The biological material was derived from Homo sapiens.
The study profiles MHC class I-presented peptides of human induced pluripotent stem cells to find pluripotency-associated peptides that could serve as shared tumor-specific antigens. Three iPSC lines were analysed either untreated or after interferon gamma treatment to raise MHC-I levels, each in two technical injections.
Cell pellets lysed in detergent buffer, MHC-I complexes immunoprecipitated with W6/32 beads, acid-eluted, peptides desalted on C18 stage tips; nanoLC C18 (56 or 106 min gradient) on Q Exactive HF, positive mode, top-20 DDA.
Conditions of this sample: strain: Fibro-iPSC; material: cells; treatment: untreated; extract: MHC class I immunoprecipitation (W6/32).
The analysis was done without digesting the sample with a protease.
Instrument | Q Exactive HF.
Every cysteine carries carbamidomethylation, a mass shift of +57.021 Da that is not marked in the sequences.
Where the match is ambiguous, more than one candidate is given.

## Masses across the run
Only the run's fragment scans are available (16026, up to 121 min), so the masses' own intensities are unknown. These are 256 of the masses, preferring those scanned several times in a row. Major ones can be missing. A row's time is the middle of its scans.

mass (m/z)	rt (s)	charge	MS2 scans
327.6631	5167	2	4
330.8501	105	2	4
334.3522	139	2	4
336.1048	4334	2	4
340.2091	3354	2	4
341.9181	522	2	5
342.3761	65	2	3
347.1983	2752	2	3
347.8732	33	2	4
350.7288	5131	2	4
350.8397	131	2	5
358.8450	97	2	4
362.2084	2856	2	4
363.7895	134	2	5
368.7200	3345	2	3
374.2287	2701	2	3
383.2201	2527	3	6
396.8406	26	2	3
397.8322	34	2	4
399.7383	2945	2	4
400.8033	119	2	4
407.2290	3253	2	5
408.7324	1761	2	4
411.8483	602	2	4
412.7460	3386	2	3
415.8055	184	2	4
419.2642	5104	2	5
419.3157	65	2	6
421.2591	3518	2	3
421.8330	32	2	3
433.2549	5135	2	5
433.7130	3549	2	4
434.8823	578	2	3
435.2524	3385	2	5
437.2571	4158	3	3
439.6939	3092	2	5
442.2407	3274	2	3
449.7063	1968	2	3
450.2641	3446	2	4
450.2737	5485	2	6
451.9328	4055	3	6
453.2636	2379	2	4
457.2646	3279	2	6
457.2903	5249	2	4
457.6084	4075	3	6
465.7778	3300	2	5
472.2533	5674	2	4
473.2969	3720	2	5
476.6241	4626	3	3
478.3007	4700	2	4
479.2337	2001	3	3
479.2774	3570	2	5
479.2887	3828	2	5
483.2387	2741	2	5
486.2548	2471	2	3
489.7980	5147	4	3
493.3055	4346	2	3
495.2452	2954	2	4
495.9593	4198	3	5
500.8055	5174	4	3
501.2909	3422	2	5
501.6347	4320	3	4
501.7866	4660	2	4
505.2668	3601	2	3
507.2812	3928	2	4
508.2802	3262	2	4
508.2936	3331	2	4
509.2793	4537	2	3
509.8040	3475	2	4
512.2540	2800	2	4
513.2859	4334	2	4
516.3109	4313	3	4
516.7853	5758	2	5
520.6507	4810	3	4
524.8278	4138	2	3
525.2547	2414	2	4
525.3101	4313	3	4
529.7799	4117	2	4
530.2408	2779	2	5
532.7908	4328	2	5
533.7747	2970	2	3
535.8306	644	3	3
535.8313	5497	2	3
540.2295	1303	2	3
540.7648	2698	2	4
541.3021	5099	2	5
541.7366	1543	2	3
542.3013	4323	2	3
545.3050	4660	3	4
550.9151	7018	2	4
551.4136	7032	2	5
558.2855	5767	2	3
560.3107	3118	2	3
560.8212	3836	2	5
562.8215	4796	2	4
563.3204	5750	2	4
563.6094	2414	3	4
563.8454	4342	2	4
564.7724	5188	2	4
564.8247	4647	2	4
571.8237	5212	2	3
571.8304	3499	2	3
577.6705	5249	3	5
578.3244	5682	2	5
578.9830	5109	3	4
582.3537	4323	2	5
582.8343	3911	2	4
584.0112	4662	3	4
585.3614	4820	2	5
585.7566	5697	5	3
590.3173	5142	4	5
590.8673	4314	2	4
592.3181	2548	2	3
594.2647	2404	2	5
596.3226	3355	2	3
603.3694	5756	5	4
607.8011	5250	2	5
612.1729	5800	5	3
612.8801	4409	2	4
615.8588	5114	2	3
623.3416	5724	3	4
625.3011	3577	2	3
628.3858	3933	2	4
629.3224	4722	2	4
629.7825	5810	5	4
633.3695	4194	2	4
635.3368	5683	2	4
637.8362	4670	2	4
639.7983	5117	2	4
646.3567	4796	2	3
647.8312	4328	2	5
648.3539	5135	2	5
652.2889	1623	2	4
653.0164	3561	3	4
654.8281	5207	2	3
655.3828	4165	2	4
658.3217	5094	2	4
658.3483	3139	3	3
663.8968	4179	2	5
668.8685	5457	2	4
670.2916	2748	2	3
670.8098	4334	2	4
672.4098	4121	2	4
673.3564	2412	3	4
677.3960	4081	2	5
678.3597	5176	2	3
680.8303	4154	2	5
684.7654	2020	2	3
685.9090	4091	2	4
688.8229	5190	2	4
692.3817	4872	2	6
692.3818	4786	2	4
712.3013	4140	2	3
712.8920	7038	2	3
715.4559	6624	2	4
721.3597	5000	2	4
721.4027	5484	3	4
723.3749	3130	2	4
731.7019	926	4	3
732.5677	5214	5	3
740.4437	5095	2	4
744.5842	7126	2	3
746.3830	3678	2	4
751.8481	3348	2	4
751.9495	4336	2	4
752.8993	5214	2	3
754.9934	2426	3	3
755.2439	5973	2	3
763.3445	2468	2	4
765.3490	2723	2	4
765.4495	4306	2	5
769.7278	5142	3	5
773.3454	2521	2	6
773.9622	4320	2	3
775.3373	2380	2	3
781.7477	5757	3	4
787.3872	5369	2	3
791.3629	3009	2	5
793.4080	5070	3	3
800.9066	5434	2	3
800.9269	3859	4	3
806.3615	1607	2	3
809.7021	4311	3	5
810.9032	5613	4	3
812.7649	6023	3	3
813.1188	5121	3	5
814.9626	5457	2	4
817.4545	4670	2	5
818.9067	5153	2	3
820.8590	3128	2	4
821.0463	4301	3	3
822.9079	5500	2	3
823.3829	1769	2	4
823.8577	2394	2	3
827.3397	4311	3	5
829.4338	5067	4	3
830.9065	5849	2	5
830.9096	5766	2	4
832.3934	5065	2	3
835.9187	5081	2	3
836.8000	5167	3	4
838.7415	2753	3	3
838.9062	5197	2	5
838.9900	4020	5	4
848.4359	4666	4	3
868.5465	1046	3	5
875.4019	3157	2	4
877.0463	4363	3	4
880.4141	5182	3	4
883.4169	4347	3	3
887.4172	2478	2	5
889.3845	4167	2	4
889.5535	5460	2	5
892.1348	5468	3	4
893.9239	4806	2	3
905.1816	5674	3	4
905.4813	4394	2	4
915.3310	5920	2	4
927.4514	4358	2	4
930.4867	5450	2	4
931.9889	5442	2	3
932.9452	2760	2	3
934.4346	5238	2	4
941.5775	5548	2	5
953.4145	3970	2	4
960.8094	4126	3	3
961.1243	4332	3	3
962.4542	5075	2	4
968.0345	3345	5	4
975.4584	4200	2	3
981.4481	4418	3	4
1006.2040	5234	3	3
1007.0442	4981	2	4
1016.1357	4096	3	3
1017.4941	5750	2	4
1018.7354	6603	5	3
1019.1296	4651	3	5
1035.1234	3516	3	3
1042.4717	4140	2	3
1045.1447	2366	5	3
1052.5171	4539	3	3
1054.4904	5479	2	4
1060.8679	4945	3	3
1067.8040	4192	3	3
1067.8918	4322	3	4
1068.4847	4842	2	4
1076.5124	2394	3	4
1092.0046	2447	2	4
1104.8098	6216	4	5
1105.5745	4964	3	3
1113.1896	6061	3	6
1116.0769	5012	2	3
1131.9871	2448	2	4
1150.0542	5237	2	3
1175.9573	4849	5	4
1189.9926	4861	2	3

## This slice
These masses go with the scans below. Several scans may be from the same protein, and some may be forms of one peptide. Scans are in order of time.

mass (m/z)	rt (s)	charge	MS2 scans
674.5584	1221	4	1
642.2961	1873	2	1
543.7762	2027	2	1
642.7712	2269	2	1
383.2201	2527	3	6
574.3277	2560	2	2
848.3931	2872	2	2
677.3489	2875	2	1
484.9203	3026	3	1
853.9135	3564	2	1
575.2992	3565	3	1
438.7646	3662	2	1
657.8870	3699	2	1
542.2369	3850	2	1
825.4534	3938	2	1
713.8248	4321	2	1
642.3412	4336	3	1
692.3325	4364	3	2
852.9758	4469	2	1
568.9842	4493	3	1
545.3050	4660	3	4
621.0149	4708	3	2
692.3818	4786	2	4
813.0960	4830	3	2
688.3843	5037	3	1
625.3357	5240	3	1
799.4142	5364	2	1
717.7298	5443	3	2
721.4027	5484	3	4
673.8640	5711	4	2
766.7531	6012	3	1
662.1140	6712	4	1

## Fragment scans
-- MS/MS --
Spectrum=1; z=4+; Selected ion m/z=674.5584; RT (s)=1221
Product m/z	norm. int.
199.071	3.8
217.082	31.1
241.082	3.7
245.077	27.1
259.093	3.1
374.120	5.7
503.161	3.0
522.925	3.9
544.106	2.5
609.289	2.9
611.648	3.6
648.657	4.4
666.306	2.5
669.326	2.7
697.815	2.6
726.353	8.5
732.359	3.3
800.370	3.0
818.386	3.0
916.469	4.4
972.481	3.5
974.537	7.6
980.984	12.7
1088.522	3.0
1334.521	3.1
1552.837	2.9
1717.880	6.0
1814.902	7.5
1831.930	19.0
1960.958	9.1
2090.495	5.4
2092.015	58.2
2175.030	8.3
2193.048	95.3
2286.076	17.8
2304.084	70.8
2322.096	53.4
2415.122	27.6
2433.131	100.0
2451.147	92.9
Assigned peaks: 974.537 is y7 | 1717.880 is y13 | 1831.930 is y14 +N | 916.469 is y14^2 | 1960.958 is y15 +E | 980.984 is y15^2 | 2092.015 is y16 +M | 2193.048 is y17 +T | 2322.096 is y18 +E | 2451.147 is y19 +E | 245.077 is b2 +DE | 374.120 is b3 +E | 503.161 is b4 +E | 1814.902 is y14-NH3 | 972.481 is y15-NH3^2 | 2175.030 is y17-H2O | 1088.522 is y17-NH3^2 | 2304.084 is y18-H2O | 2433.131 is y19-H2O | 217.082 is a2 | 241.082 is EE-H2O internal | 259.093 is EE internal
Assignment: DEEETMENNEEKKDRRKEEKE (90%)

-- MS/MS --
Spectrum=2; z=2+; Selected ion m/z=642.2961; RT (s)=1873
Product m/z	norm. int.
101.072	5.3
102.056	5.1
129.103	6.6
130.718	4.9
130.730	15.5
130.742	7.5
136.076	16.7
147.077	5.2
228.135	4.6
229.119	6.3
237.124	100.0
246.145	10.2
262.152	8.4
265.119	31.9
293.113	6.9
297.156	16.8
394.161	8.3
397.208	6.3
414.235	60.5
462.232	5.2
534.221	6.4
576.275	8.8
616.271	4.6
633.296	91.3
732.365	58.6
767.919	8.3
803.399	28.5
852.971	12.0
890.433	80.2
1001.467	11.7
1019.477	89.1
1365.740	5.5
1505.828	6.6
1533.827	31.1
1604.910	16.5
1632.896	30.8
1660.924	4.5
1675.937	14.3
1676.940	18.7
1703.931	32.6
Assigned peaks: 262.152 is y2 +SR | 462.232 is y4 +AE | 576.275 is y5 +N | 633.296 is y6 +G | 732.365 is y7 +V | 803.399 is y8 +A | 890.433 is y9 +S | 1019.477 is y10 +E | 265.119 is b2 +TY | 394.161 is b3 +E | 616.271 is y6-NH3 | 1001.467 is y10-H2O | 534.221 is b5-H2O | 237.124 is a2 | 228.135 is AVG internal | 293.113 is YE internal | 102.056 is immonium E | 136.076 is immonium Y
Assignment: TYESAVGNAESR (99%)

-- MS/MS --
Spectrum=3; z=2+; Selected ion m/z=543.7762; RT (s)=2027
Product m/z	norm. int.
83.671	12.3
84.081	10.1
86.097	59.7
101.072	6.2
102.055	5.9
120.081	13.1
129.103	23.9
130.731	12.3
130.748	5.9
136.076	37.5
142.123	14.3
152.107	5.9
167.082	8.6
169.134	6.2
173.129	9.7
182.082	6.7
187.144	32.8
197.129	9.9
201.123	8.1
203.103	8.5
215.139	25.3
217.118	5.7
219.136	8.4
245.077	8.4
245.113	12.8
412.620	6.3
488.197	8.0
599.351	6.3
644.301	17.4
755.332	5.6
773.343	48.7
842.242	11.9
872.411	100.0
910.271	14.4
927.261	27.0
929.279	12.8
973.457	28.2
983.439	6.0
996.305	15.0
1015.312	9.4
Assigned peaks: 488.197 is y4 | 644.301 is y5 +R | 773.343 is y6 +E | 872.411 is y7 +V | 973.457 is y8 +T | 215.139 is b2 +LT | 599.351 is b5 +VER | 245.077 is y2-H2O | 755.332 is y6-H2O | 197.129 is b2-H2O | 187.144 is a2 | 173.129 is TV-CO internal | 201.123 is TV internal | 86.097 is immonium L/I | 101.072 is immonium Q | 102.055 is immonium E
Assignment: LTVERPQED (99%)

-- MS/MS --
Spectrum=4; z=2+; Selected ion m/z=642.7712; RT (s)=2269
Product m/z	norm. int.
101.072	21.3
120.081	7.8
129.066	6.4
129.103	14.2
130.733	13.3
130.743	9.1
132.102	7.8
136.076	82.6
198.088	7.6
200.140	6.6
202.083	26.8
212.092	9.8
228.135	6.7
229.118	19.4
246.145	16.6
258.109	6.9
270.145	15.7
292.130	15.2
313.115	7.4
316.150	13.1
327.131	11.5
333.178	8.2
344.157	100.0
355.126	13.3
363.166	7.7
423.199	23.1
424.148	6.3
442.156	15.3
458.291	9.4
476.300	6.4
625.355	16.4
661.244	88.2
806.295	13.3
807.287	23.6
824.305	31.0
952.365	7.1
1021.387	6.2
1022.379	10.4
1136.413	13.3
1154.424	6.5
Assigned peaks: 132.102 is y1 +L | 246.145 is y2 +N | 333.178 is y3 +S | 258.109 is b2 +QE | 661.244 is b6 | 824.305 is b7 +Y | 952.365 is b8 +Q | 228.135 is y2-H2O | 229.118 is y2-NH3 | 316.150 is y3-NH3 | 355.126 is b3-NH3 | 442.156 is b4-NH3 | 806.295 is b7-H2O | 807.287 is b7-NH3 | 1021.387 is b9-H2O | 1022.379 is b9-NH3 | 1136.413 is b10-NH3 | 101.072 is a1 | 344.157 is a3 | 202.083 is NS internal | 292.130 is YQ internal | 136.076 is immonium Y
Assignment: QENSSDYQSNL (99%)

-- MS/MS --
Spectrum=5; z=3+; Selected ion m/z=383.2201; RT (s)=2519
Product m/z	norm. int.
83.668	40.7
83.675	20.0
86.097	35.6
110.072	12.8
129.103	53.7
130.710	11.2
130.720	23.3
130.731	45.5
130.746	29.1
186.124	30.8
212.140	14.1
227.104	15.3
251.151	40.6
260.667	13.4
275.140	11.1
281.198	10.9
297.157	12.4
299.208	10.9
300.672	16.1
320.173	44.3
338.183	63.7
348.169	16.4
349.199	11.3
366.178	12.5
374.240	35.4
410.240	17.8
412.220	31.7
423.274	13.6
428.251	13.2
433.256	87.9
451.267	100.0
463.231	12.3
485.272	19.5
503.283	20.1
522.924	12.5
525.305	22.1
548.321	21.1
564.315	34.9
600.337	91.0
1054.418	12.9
Assigned peaks: 374.240 is y4 | 503.283 is y5 +E | 600.337 is y6 +P | 300.672 is y6^2 | 349.199 is y7^2 +P | 251.151 is b2 +IH | 338.183 is b3 +S | 451.267 is b4 +L | 548.321 is b5 +P | 299.208 is y3-H2O | 485.272 is y5-H2O | 320.173 is b3-H2O | 433.256 is b4-H2O | 423.274 is a4 | 186.124 is GK internal | 227.104 is PE internal | 412.220 is PEGK internal | 428.251 is EGKL internal | 525.305 is PEGKL internal | 86.097 is immonium L/I | 110.072 is immonium H
Assignment: IHSLPPEGKLG (99%)

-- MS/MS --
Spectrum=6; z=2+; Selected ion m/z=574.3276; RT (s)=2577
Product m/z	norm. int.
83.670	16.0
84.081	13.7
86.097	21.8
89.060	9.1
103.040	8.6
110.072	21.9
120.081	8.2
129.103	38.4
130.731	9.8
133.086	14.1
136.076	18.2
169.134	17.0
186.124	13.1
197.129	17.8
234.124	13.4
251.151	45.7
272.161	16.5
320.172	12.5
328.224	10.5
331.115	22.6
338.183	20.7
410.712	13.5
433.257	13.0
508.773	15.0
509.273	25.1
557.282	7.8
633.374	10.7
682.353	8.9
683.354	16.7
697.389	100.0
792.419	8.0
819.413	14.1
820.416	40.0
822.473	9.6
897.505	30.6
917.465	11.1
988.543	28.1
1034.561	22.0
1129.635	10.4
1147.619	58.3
Assigned peaks: 697.389 is y7 | 897.505 is y9 +SL | 1034.561 is y10 +H | 251.151 is b2 +IH | 338.183 is b3 +S | 509.273 is y10-NH3^2 | 320.172 is b3-H2O | 433.257 is b4-H2O | 186.124 is GK internal | 84.081 is immonium K-NH3 | 86.097 is immonium L/I | 110.072 is immonium H
Assignment: IHSLPPEGKLG (90%)

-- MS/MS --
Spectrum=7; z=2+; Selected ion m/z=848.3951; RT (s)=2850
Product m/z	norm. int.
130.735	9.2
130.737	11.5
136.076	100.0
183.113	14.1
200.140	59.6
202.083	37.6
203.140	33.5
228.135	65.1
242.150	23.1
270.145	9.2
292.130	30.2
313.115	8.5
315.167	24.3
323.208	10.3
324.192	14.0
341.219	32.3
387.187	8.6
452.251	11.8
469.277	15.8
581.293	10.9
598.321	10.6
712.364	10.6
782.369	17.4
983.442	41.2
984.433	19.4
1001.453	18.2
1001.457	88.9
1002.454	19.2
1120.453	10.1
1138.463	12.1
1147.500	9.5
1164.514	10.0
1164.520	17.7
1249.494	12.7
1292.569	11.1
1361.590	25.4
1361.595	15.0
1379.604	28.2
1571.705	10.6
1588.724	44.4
Assigned peaks: 203.140 is y2 +LA | 984.433 is y9 | 228.135 is b2 +QV | 341.219 is b3 +L | 469.277 is b4 +Q | 598.321 is b5 +E | 712.364 is b6 +N | 1001.453 is b9 +SSD | 1164.514 is b10 +Y | 1292.569 is b11 +Q | 1379.604 is b12 +S | 387.187 is y4-NH3 | 323.208 is b3-H2O | 324.192 is b3-NH3 | 452.251 is b4-NH3 | 581.293 is b5-NH3 | 782.369 is b7-NH3 | 983.442 is b9-H2O | 1147.500 is b10-NH3 | 1361.595 is b12-H2O | 1588.724 is b14-H2O | 200.140 is a2 | 202.083 is NS internal | 242.150 is LQ internal | 292.130 is YQ internal | 315.167 is SNL internal | 136.076 is immonium Y | 1002.454 is b9 isotope
Assignment: QVLQENSSDYQSNLA (99%)

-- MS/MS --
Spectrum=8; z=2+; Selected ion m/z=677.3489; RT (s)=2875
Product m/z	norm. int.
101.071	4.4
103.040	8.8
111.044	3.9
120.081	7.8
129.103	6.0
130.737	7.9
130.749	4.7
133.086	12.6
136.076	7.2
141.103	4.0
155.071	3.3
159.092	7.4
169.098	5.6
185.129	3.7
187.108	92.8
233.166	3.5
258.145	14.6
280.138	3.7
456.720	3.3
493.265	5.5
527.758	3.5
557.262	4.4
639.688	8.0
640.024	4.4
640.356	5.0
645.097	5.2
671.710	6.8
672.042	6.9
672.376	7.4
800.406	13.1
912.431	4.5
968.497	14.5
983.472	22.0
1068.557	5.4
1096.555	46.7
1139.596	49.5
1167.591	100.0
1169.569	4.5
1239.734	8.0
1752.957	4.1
Assigned peaks: 187.108 is y2 +PA | 258.145 is y3 +A | 1169.569 is y11 | 185.129 is b2 +IA | 800.406 is b7 | 968.497 is b9 +PA | 1096.555 is b10 +Q | 1167.591 is b11 +A | 169.098 is y2-H2O | 1068.557 is a10 | 1139.596 is a11 | 101.071 is immonium Q | 159.092 is immonium W
Assignment: IAWGRESPAQAPA (99%)

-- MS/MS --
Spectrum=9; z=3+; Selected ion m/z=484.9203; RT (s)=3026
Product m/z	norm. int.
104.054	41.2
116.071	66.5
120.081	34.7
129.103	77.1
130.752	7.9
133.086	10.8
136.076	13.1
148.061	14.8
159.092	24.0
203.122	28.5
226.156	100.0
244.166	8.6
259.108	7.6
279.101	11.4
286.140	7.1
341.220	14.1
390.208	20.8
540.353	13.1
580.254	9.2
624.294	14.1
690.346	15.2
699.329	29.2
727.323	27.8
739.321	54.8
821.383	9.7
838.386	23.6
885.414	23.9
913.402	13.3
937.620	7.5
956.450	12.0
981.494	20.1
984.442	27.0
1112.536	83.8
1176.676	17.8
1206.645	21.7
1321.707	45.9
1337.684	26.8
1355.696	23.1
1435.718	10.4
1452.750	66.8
Assigned peaks: 116.071 is y1 +P | 244.166 is y2 +K | 341.220 is y3 +P | 540.353 is y5 +AK | 1321.707 is y10 | 580.254 is b4 | 727.323 is b5 +F | 913.402 is b6 +W | 984.442 is b7 +A | 1112.536 is b8 +K | 1337.684 is b10 +PK | 226.156 is y2-H2O | 699.329 is a5 | 885.414 is a6 | 956.450 is a7 | 1452.750 is p | 104.054 is immonium M | 120.081 is immonium F | 136.076 is immonium Y | 159.092 is immonium W
Assignment: MYREFWAKPKP (99%)

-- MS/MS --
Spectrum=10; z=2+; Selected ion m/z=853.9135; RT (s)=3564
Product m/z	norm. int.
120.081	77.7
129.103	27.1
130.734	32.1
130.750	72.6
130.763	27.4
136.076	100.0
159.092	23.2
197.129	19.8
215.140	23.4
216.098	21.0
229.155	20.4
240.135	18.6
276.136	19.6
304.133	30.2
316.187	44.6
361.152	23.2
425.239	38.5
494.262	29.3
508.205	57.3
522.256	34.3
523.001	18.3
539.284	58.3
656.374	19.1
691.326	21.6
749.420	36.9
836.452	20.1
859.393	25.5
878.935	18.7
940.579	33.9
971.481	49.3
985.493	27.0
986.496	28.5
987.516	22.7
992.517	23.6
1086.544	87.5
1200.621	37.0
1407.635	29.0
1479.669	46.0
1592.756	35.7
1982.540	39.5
Assigned peaks: 229.155 is y2 +LP | 656.374 is y6 | 985.493 is y9 +AEE | 1086.544 is y10 +T | 508.205 is b4 | 1407.635 is b12 | 361.152 is b3-H2O | 136.076 is immonium Y | 986.496 is y9 isotope
Assignment: YSQEITAEEAREALP (90%)

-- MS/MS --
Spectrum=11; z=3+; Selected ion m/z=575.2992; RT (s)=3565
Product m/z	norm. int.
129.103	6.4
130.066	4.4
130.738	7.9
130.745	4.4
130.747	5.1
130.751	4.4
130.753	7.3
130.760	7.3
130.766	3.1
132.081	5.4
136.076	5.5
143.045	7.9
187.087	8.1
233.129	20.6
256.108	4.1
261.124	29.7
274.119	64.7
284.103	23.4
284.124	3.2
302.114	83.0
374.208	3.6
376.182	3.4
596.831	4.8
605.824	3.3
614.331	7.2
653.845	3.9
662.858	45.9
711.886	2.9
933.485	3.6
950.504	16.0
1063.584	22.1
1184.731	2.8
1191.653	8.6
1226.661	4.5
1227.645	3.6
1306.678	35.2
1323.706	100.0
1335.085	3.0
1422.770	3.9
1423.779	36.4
Assigned peaks: 376.182 is y3 +KDN | 950.504 is y8 | 1063.584 is y9 +I | 1226.661 is y10 +Y | 1323.706 is y11 +P | 1422.770 is y12 +V | 711.886 is y12^2 | 302.114 is b2 +DW | 933.485 is y8-NH3 | 1306.678 is y11-NH3 | 653.845 is y11-NH3^2 | 284.103 is b2-H2O | 274.119 is a2 | 233.129 is PY-CO internal | 261.124 is PY internal | 374.208 is PYI internal | 136.076 is immonium Y
Assignment: DWVPYINGKFKKDN (90%)

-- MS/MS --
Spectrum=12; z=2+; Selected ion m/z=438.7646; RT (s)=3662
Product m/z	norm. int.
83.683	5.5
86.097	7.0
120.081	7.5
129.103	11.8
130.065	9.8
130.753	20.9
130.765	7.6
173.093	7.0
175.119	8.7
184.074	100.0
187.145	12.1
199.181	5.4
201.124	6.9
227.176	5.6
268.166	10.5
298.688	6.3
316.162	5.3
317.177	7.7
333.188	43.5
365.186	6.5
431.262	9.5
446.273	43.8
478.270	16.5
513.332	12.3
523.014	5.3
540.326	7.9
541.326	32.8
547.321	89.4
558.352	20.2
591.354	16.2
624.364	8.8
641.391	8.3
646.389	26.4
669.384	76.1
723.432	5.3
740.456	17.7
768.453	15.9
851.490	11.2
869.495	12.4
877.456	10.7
Assigned peaks: 365.186 is y3 +SKM | 478.270 is y4 +L | 591.354 is y5 +I | 173.093 is b2 +AT | 268.166 is b3-H2O | 86.097 is immonium L/I
Assignment: ATIILSKM (90%)

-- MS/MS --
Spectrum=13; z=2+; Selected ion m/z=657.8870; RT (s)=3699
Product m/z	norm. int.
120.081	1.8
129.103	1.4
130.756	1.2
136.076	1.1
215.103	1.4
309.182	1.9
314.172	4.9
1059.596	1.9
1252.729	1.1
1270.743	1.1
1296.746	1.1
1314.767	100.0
Assigned peaks: 1059.596 is y9 | 1314.767 is p
Assignment: VRVWQVTIGTR (60%)

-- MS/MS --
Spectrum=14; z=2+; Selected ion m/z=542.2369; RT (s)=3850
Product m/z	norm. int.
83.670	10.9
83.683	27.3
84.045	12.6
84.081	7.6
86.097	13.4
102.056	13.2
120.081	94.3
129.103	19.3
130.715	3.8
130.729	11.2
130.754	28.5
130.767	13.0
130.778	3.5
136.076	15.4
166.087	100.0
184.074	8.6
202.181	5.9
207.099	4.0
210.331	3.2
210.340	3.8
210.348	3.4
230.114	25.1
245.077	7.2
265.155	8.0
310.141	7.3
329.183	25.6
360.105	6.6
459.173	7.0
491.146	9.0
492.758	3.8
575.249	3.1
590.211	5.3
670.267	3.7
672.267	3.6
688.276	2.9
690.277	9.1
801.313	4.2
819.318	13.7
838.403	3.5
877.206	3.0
Assigned peaks: 166.087 is y1 +F | 265.155 is y2 +V | 230.114 is b2 +TQ | 329.183 is b3 +V | 575.249 is b5 +MD | 690.277 is b6 +D | 819.318 is b7 +E | 672.267 is b6-H2O | 801.313 is b7-H2O | 245.077 is DE internal | 360.105 is DDE internal | 459.173 is DDEV internal | 491.146 is MDDE internal | 84.045 is immonium E-H2O | 102.056 is immonium E | 120.081 is immonium F
Assignment: TQVMDDEVF (99%)

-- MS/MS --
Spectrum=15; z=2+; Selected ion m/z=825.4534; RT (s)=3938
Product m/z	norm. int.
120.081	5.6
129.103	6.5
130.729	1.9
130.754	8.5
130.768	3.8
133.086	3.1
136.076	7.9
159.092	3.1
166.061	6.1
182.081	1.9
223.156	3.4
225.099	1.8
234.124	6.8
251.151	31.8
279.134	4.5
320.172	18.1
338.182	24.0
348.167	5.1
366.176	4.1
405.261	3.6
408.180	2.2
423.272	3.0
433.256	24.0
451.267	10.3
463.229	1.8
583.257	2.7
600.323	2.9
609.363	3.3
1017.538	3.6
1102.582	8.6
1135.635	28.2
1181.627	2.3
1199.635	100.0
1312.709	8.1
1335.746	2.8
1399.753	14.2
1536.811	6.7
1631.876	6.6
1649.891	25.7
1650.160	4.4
Against scan 6, this peptide measures about 502.25 Da heavier. Shared peaks include scan 6's b2 and b3. Shifted by that mass: scan 6's y7 to 1199.635 (y11 here), y9 to 1399.753 (y13 here), y10 to 1536.811 (y14 here).
Assigned peaks: 408.180 is y3 +M[+15.9949]EL | 1102.582 is y10 | 1199.635 is y11 +P | 600.323 is y11^2 | 1312.709 is y12 +L | 1399.753 is y13 +S | 1536.811 is y14 +H | 251.151 is b2 +IH | 338.182 is b3 +S | 451.267 is b4 +L | 1135.635 is y11-CH4SO | 1181.627 is y11-H2O | 1335.746 is y13-CH4SO | 320.172 is b3-H2O | 433.256 is b4-H2O | 223.156 is a2 | 423.272 is a4 | 1649.891 is p | 225.099 is HS internal
Assignment: IHSLPPEGKLGIM[+15.9949]EL (90%)

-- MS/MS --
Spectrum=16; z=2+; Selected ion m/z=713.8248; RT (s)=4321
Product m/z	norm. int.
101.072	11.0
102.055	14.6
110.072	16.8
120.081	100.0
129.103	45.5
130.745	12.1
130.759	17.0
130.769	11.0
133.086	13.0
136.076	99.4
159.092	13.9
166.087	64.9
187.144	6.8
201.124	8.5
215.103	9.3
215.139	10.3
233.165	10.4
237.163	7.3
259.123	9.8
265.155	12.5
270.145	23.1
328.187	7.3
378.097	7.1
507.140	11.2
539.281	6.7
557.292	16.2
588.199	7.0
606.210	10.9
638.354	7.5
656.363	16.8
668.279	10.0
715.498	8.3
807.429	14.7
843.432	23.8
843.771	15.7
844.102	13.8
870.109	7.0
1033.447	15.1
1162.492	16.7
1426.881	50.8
Relative to scan 14, this peptide measures about 343.18 Da heavier. The peaks in common include scan 14's y1 and y2. Moved by the same mass: scan 14's b6 to 1033.447 (b9 here), b7 to 1162.492 (b10 here).
Assigned peaks: 166.087 is y1 +F | 265.155 is y2 +V | 215.103 is b2 +VD | 328.187 is b3 +L | 557.292 is b5 +TQ | 656.363 is b6 +V | 1033.447 is b9 +M[+15.9949]DD | 1162.492 is b10 +E | 539.281 is b5-H2O | 638.354 is b6-H2O | 378.097 is M[+15.9949]DD internal | 507.140 is M[+15.9949]DDE internal | 101.072 is immonium Q | 102.055 is immonium E | 120.081 is immonium F
Assignment: VDLTQVM[+15.9949]DDEVF (99%)

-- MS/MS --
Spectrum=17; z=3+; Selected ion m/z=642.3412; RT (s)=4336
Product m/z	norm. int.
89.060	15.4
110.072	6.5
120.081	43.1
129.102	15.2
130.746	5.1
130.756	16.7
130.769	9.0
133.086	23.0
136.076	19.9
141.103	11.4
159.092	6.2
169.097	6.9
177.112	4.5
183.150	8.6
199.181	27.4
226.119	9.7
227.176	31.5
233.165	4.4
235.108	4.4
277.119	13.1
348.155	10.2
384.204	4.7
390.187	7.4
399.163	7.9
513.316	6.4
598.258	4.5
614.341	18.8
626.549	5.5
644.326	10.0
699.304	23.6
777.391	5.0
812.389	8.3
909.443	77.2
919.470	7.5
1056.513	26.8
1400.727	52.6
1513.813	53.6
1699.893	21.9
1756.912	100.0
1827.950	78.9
Assigned peaks: 644.326 is y10^2 | 1400.727 is y11 +L | 1513.813 is y12 +I | 1699.893 is y13 +W | 1756.912 is y14 +G | 1827.950 is y15 +A | 169.097 is b2 +PA | 226.119 is b3 +G | 141.103 is a2 | 199.181 is IL-CO internal | 227.176 is IL internal | 110.072 is immonium H | 136.076 is immonium Y | 159.092 is immonium W
Assignment: PAGWILSHLETYRRPE (90%)

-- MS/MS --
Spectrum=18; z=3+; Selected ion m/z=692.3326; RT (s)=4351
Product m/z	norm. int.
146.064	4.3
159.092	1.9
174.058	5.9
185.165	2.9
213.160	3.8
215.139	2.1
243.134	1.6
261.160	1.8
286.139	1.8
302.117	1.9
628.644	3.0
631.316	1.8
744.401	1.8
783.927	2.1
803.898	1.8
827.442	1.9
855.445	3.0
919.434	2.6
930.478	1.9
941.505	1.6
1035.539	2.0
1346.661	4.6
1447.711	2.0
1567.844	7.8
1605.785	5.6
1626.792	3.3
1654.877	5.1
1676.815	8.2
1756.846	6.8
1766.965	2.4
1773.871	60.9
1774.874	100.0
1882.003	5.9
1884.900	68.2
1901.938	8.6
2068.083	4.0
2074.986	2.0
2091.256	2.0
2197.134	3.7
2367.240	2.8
Assigned peaks: 855.445 is y6 | 1447.711 is y10 | 1605.785 is y12 +SA | 1676.815 is y13 +A | 1773.871 is y14 +P | 1901.938 is y15 +Q | 174.058 is b1 +[+42.0106]-M | 302.117 is b2 +Q | 1756.846 is y14-NH3 | 1884.900 is y15-NH3 | 146.064 is a1 | 2074.986 is p | 159.092 is immonium W | 1774.874 is y14 isotope
Assignment: [+42.0106]-MQPASAKWYDRRDYVF (90%)

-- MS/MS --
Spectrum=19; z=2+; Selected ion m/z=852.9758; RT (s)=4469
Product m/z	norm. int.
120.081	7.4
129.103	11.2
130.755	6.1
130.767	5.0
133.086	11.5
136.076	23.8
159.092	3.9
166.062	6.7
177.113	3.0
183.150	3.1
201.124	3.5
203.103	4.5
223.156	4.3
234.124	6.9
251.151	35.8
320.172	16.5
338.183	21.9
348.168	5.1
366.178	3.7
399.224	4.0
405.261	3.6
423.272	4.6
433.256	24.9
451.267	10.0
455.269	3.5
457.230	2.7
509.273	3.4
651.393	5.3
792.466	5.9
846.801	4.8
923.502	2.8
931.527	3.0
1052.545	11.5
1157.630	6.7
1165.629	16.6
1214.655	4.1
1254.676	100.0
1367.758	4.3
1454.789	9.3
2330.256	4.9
Against scan 6, this peptide measures about 557.30 Da heavier. Recurring here: that scan's b2 and b3. Shifted by that mass: that scan's y7 to 1254.676 (y12 here), y9 to 1454.789 (y14 here).
Assigned peaks: 931.527 is y9 | 1157.630 is y11 +PE | 1254.676 is y12 +P | 1367.758 is y13 +L | 1454.789 is y14 +S | 251.151 is b2 +IH | 338.183 is b3 +S | 451.267 is b4 +L | 320.172 is b3-H2O | 433.256 is b4-H2O | 223.156 is a2 | 423.272 is a4 | 201.124 is SL internal | 509.273 is PPEGK internal
Assignment: IHSLPPEGKLGIMELA (90%)

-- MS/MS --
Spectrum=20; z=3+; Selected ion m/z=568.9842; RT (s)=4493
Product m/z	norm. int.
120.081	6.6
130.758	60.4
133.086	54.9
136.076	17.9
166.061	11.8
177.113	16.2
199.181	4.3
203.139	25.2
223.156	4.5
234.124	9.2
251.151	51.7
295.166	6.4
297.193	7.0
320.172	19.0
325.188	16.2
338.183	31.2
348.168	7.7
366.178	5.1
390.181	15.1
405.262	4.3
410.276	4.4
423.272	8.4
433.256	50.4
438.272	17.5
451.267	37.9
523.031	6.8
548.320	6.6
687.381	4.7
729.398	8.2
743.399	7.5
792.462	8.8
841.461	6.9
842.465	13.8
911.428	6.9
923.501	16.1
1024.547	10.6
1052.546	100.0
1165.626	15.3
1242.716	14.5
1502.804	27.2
Same neutral mass as scan 19, at another charge and at about the same time. Shared peaks include that scan's b2, b3 and b4.
Assigned peaks: 203.139 is y2 +LA | 251.151 is b2 +IH | 338.183 is b3 +S | 451.267 is b4 +L | 548.320 is b5 +P | 1242.716 is b12 | 687.381 is b13^2 +M | 1502.804 is b14 +E | 320.172 is b3-H2O | 433.256 is b4-H2O | 743.399 is b14-NH3^2 | 223.156 is a2 | 423.272 is a4
Assignment: IHSLPPEGKLGIMELA (90%)

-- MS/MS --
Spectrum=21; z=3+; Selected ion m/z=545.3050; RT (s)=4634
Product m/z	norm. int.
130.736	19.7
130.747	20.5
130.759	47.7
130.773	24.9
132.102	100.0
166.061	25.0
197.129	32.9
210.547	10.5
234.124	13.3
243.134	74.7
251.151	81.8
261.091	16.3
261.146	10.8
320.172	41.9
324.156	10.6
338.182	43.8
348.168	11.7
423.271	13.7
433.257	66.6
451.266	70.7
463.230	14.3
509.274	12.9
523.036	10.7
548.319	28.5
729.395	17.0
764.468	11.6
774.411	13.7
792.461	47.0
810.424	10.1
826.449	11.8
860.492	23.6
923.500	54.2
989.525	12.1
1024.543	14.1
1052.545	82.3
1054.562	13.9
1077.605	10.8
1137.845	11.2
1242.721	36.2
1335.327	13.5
Against scan 15, the neutral mass is about 16.00 Da lighter. Recurring here: scan 15's b2, b3 and b4.
Assigned peaks: 132.102 is y1 +L | 261.146 is y2 +E | 860.492 is y8 | 989.525 is y9 +E | 251.151 is b2 +IH | 338.182 is b3 +S | 451.266 is b4 +L | 548.319 is b5 +P | 774.411 is b7 +PE | 1242.721 is b12 | 243.134 is y2-H2O | 320.172 is b3-H2O | 433.257 is b4-H2O | 423.271 is a4 | 261.091 is ME internal | 324.156 is PPE internal | 509.274 is PPEGK internal
Assignment: IHSLPPEGKLGIMEL (99%)

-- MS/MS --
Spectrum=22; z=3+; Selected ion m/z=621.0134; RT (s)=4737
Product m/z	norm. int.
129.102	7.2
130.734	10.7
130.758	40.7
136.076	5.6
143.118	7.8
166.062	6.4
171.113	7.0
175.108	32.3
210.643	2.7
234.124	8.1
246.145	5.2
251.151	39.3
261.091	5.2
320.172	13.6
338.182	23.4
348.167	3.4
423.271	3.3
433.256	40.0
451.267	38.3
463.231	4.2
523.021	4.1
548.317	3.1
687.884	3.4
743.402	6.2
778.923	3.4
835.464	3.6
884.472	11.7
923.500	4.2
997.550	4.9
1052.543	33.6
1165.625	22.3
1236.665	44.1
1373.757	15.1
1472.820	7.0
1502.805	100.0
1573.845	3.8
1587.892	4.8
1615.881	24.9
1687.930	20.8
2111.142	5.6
Against scan 19, this peptide measures about 156.08 Da heavier. Recurring here: that scan's b2, b3 and b4.
Assigned peaks: 175.108 is y2 +VG | 246.145 is y3 +A | 251.151 is b2 +IH | 338.182 is b3 +S | 451.267 is b4 +L | 548.317 is b5 +P | 1373.757 is b13 | 1502.805 is b14 +E | 1615.881 is b15 +L | 320.172 is b3-H2O | 433.256 is b4-H2O | 423.271 is a4 | 1587.892 is a15 | 143.118 is LG-CO internal | 171.113 is LG internal | 261.091 is ME internal
Assignment: IHSLPPEGKLGIMELAVG (90%)

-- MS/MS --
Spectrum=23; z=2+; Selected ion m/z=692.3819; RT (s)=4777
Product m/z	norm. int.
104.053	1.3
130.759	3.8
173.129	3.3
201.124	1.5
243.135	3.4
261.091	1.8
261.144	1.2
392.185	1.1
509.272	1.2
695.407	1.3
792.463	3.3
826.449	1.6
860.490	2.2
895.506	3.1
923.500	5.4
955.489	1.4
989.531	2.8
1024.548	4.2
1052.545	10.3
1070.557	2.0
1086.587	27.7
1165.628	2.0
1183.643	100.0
Against scan 21, the neutral mass is about 250.14 Da lighter. Shared peaks include that scan's y2, y8 and y9. Shifted by that mass: scan 21's b4 to 201.124 (b2 here).
Assigned peaks: 261.144 is y2 +EL | 392.185 is y3 +M | 860.490 is y8 | 989.531 is y9 +E | 1086.587 is y10 +P | 1183.643 is y11 +P | 201.124 is b2 +SL | 243.135 is y2-H2O | 1165.628 is y11-H2O | 173.129 is a2 | 261.091 is ME internal | 509.272 is PPEGK internal | 104.053 is immonium M
Assignment: SLPPEGKLGIMEL (99%)

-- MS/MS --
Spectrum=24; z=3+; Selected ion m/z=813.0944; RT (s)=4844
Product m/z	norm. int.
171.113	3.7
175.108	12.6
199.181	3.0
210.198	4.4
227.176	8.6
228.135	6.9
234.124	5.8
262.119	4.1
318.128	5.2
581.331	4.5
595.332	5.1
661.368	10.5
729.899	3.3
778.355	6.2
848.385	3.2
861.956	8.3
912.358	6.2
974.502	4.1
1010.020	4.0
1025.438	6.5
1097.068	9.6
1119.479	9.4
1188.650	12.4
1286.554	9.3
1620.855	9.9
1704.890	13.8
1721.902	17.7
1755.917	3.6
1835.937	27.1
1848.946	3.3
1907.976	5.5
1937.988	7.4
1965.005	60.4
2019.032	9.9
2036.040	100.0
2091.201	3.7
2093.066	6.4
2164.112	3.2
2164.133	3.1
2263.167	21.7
Assigned peaks: 175.108 is y2 +VG | 661.368 is b5 | 1188.650 is b9 | 1620.855 is b13 | 1721.902 is b14 +T | 1907.976 is b15 +W | 1965.005 is b16 +G | 2036.040 is b17 +A | 2263.167 is b20 +VGA | 228.135 is y3-H2O | 1704.890 is b14-NH3 | 1010.020 is b17-NH3^2 | 171.113 is AV internal
Assignment: YRELVKNWVPTAYTWGAVGAVG (90%)

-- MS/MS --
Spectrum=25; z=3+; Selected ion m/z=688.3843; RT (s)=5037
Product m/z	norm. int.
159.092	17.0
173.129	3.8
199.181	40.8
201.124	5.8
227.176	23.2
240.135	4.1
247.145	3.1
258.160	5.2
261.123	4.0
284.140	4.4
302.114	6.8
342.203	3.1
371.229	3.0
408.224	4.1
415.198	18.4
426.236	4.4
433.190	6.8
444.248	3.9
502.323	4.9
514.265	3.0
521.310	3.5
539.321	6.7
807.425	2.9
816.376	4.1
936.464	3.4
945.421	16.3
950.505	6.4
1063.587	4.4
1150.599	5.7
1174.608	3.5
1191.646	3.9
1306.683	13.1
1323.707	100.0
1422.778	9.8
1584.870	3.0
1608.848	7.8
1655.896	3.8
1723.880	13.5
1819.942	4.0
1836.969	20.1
Compared with scan 11, the neutral mass is about 339.26 Da heavier. Recurring here: that scan's y8, y9, y11 and y12.
Assigned peaks: 950.505 is y8 | 1063.587 is y9 +I | 1323.707 is y11 +PY | 1422.778 is y12 +V | 1608.848 is y13 +W | 1723.880 is y14 +D | 1836.969 is y15 +L | 227.176 is b2 +LI | 1306.683 is y11-NH3 | 1819.942 is y15-NH3 | 199.181 is a2 | 261.123 is PY internal | 302.114 is DW internal | 342.203 is ILD internal | 415.198 is LDW internal | 514.265 is LDWV internal | 159.092 is immonium W
Assignment: LILDWVPYINGKFKKDN (90%)

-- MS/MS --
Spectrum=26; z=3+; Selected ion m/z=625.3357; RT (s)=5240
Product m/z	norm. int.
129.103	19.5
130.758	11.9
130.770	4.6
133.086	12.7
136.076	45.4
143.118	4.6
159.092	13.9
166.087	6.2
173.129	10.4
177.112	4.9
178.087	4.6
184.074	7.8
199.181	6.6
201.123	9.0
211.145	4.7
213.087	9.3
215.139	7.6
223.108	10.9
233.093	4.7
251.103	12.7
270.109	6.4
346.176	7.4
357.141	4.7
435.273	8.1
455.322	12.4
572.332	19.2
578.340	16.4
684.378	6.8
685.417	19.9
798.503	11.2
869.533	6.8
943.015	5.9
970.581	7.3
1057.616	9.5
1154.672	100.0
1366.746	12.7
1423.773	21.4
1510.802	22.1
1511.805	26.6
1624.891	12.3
Assigned peaks: 435.273 is y3 +FRL | 572.332 is y4 +H | 685.417 is y5 +L | 798.503 is y6 +I | 869.533 is y7 +A | 970.581 is y8 +T | 1057.616 is y9 +S | 1154.672 is y10 +P | 1366.746 is y12 +PD | 1423.773 is y13 +G | 1510.802 is y14 +S | 251.103 is b2 +YS | 233.093 is b2-H2O | 346.176 is b3-H2O | 223.108 is a2 | 173.129 is SL-CO internal | 201.123 is SL internal | 213.087 is PD internal | 270.109 is GPD internal | 357.141 is SGPD internal | 136.076 is immonium Y | 1511.805 is y14 isotope
Assignment: YSLSGPDPSTAILHFRL (90%)

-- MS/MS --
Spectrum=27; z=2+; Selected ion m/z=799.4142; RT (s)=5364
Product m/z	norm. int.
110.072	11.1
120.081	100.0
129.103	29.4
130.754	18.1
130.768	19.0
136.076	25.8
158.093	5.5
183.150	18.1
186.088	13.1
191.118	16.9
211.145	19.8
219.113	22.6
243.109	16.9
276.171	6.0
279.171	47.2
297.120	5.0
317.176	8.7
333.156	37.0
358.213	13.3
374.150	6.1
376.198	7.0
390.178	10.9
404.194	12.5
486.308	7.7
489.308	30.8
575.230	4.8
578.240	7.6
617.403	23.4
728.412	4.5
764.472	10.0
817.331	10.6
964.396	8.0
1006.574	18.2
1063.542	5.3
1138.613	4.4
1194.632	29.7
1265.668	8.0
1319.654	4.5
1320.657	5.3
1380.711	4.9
Assigned peaks: 279.171 is y2 +FL | 489.308 is y4 +PI | 617.403 is y5 +K | 764.472 is y6 +F | 1006.574 is y8 +NQ | 1194.632 is y10 +GM | 1265.668 is y11 +A | 219.113 is b2 +FA | 333.156 is b3 +N | 404.194 is b4 +A | 1319.654 is b12 | 575.230 is b6-NH3 | 817.331 is b8-NH3 | 964.396 is b9-NH3 | 191.118 is a2 | 376.198 is a4 | 158.093 is AN-CO internal | 183.150 is PI-CO internal | 186.088 is AN internal | 211.145 is PI internal | 243.109 is NQ internal | 276.171 is FK internal | 358.213 is PIF internal | 374.150 is MNQ internal | 390.178 is NQF internal | 486.308 is FKPI internal | 120.081 is immonium F | 1320.657 is b12 isotope
Assignment: FANAGMNQFKPIFL (99%)

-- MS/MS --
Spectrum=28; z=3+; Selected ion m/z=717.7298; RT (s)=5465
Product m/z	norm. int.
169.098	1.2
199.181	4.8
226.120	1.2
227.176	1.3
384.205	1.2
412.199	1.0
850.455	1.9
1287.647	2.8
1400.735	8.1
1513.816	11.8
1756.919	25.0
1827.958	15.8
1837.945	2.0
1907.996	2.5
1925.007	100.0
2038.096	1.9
Against scan 17, the neutral mass is about 226.17 Da heavier. The peaks in common include that scan's y11, y12, y14 and y15.
Assigned peaks: 1287.647 is y10 | 1400.735 is y11 +L | 1513.816 is y12 +I | 850.455 is y13^2 +W | 1756.919 is y14 +G | 1827.958 is y15 +A | 1925.007 is y16 +P | 2038.096 is y17 +L | 227.176 is b2 +LL | 1907.996 is y16-NH3 | 199.181 is a2 | 169.098 is PA internal | 226.120 is PAG internal | 412.199 is PAGW internal
Assignment: LLPAGWILSHLETYRRPE (90%)

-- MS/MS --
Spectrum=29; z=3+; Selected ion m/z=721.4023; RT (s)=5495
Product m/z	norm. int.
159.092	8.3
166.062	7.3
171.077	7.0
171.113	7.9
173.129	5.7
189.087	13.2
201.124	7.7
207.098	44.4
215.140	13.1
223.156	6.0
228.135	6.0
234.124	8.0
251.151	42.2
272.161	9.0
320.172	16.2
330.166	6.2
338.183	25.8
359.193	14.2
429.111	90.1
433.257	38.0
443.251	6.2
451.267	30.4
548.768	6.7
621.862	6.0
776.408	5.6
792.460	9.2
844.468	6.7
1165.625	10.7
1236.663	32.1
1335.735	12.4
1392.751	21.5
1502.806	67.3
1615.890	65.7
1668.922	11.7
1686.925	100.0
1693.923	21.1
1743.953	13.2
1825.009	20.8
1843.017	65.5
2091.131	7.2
Relative to scan 22, the neutral mass is about 301.17 Da heavier. The peaks in common include that scan's b2, b3, b4, b14 and b15.
Assigned peaks: 207.098 is y2 +TS | 1825.009 is y18 | 251.151 is b2 +IH | 338.183 is b3 +S | 451.267 is b4 +L | 621.862 is b12^2 | 1502.806 is b14 +ME | 1615.890 is b15 +L | 1686.925 is b16 +A | 1843.017 is b18 +VG | 189.087 is y2-H2O | 359.193 is y4-H2O | 1693.923 is y17-H2O | 320.172 is b3-H2O | 433.257 is b4-H2O | 1668.922 is b16-H2O | 223.156 is a2 | 171.113 is LG internal | 173.129 is SL-CO internal | 201.124 is SL internal | 215.140 is LT internal | 228.135 is AVG internal | 272.161 is GLT internal
Assignment: IHSLPPEGKLGIMELAVGLTS (90%)

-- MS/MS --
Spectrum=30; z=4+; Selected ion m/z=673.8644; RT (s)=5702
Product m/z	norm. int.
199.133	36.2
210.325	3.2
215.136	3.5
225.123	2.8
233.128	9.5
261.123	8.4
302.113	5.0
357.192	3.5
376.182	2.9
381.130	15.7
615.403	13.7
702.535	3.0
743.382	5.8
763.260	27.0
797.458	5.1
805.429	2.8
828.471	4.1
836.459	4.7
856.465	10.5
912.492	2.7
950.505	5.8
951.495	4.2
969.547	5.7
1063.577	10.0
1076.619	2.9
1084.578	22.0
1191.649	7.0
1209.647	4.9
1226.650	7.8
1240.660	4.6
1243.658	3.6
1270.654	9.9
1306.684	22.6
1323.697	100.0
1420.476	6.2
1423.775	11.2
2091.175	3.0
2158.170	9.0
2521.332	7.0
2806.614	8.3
Against scan 25, this peptide measures about 629.30 Da heavier. The peaks in common include scan 25's y8, y9 and y11. Shifted by that mass: that scan's b2 to 856.465 (b7 here).
Assigned peaks: 376.182 is y3 +KDN | 836.459 is y7 | 950.505 is y8 +N | 1063.577 is y9 +I | 1226.650 is y10 +Y | 1323.697 is y11 +P | 743.382 is b6 | 856.465 is b7 +I | 969.547 is b8 +L | 1084.578 is b9 +D | 1270.654 is b10 +W | 1306.684 is y11-NH3 | 828.471 is a7 | 233.128 is PY-CO internal | 261.123 is PY internal | 302.113 is DW internal
Assignment: ATDWRLILDWVPYINGKFKKDN (99%)

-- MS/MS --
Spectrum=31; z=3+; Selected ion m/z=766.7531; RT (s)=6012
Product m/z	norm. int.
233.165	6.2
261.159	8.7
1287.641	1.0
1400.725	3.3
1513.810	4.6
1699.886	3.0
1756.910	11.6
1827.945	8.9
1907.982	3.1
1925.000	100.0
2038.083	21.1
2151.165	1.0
Against scan 28, the neutral mass is about 147.07 Da heavier. The peaks in common include that scan's y10, y11, y12, y14, y15, y16 and y17.
Assigned peaks: 1287.641 is y10 | 1400.725 is y11 +L | 1513.810 is y12 +I | 1699.886 is y13 +W | 1756.910 is y14 +G | 1827.945 is y15 +A | 1925.000 is y16 +P | 2038.083 is y17 +L | 261.159 is b2 +FL | 2151.165 is b18 | 1907.982 is y16-NH3 | 233.165 is a2
Assignment: FLLPAGWILSHLETYRRPE (99%)

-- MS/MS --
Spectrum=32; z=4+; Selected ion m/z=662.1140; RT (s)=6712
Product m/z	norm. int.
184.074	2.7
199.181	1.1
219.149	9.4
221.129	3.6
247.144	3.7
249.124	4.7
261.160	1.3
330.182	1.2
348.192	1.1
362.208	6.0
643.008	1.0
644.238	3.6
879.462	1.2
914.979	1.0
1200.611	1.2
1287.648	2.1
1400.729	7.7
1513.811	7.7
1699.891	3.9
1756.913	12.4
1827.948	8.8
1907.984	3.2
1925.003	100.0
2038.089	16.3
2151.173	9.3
Relative to scan 31, this peptide measures about 347.19 Da heavier. Shared peaks include scan 31's y10, y11, y12, y13, y14, y15, y16 and y17.
Assigned peaks: 1200.611 is y9 | 1287.648 is y10 +S | 1400.729 is y11 +L | 1513.811 is y12 +I | 1699.891 is y13 +W | 1756.913 is y14 +G | 1827.948 is y15 +A | 1925.003 is y16 +P | 2038.089 is y17 +L | 2151.173 is y18 +L | 247.144 is b2 +FV | 348.192 is b3 +T | 1907.984 is y16-NH3 | 330.182 is b3-H2O | 219.149 is a2 | 221.129 is TF-CO internal | 249.124 is TF internal | 261.160 is FL internal | 362.208 is TFL internal
Assignment: FVTFLLPAGWILSHLETYRRPE (99%)

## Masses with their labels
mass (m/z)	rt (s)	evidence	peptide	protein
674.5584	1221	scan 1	DEEETMENNEEKKDRRKEEKE	BCLAF1
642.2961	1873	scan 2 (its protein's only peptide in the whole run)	TYESAVGNAESR	Streptavidin (P22629) of Streptomyces avidinii, a contaminant (rests on one peptide)
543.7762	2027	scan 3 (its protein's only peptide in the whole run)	LTVERPQED	DBNDD1 (rests on one peptide)
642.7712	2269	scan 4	QENSSDYQSNL	HNRNPH2
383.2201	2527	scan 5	IHSLPPEGKLG	COX8A
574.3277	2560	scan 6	IHSLPPEGKLG	COX8A
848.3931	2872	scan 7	QVLQENSSDYQSNLA	HNRNPH2
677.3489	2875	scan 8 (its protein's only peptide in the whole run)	IAWGRESPAQAPA	DDRGK1 (rests on one peptide)
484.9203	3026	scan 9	MYREFWAKPKP	HIGD1A
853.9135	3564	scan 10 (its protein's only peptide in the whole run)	YSQEITAEEAREALP	SNF8 (rests on one peptide)
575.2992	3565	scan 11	DWVPYINGKFKKDN	UQCR11
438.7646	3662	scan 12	ATIILSKM	MGST1
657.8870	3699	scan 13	VRVWQVTIGTR (uncertain)	RACK1, if the peptide is right
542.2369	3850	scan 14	TQVMDDEVF	MGST1
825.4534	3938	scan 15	IHSLPPEGKLGIM[+15.9949]EL	COX8A
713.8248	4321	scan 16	VDLTQVM[+15.9949]DDEVF	MGST1
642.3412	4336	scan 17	PAGWILSHLETYRRPE	COX8A
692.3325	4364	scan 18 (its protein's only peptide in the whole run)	[+42.0106]-MQPASAKWYDRRDYVF	PTGES3 (rests on one peptide)
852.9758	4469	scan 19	IHSLPPEGKLGIMELA	COX8A
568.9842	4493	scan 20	IHSLPPEGKLGIMELA	COX8A
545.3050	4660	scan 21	IHSLPPEGKLGIMEL	COX8A
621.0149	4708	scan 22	IHSLPPEGKLGIMELAVG	COX8A
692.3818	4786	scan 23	SLPPEGKLGIMEL	COX8A
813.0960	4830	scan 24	YRELVKNWVPTAYTWGAVGAVG	UQCR11
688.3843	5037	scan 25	LILDWVPYINGKFKKDN	UQCR11
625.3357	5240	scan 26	YSLSGPDPSTAILHFRL	MGST1
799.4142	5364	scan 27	FANAGMNQFKPIFL	AARS1
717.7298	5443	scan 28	LLPAGWILSHLETYRRPE	COX8A
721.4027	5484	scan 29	IHSLPPEGKLGIMELAVGLTS	COX8A
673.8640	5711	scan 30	ATDWRLILDWVPYINGKFKKDN	UQCR11
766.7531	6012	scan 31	FLLPAGWILSHLETYRRPE	COX8A
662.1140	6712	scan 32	FVTFLLPAGWILSHLETYRRPE	COX8A

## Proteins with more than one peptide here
- Scans 4 and 7: 2 peptides of Heterogeneous nuclear ribonucleoprotein H2 (HNRNPH2, P55795). These scans cover residues 435-449 of its 449 residues.
- Scans 5, 6, 15, 17, 19, 20, 21, 22, 23, 28, 29, 31 and 32: 10 peptides of Cytochrome c oxidase subunit 8A, mitochondrial (COX8A, P10176). These scans cover residues 26-46 and 48-69 of its 69 residues.
- Scans 11, 24, 25 and 30: 4 peptides of Cytochrome b-c1 complex subunit 10 (UQCR11, O14957). These scans cover residues 10-31 and 35-56 of its 56 residues.
- Scans 12, 14, 16 and 26: 4 peptides of Microsomal glutathione S-transferase 1 (MGST1, P10620). These scans cover residues 2-13, 20-27 and 93-109 of its 155 residues.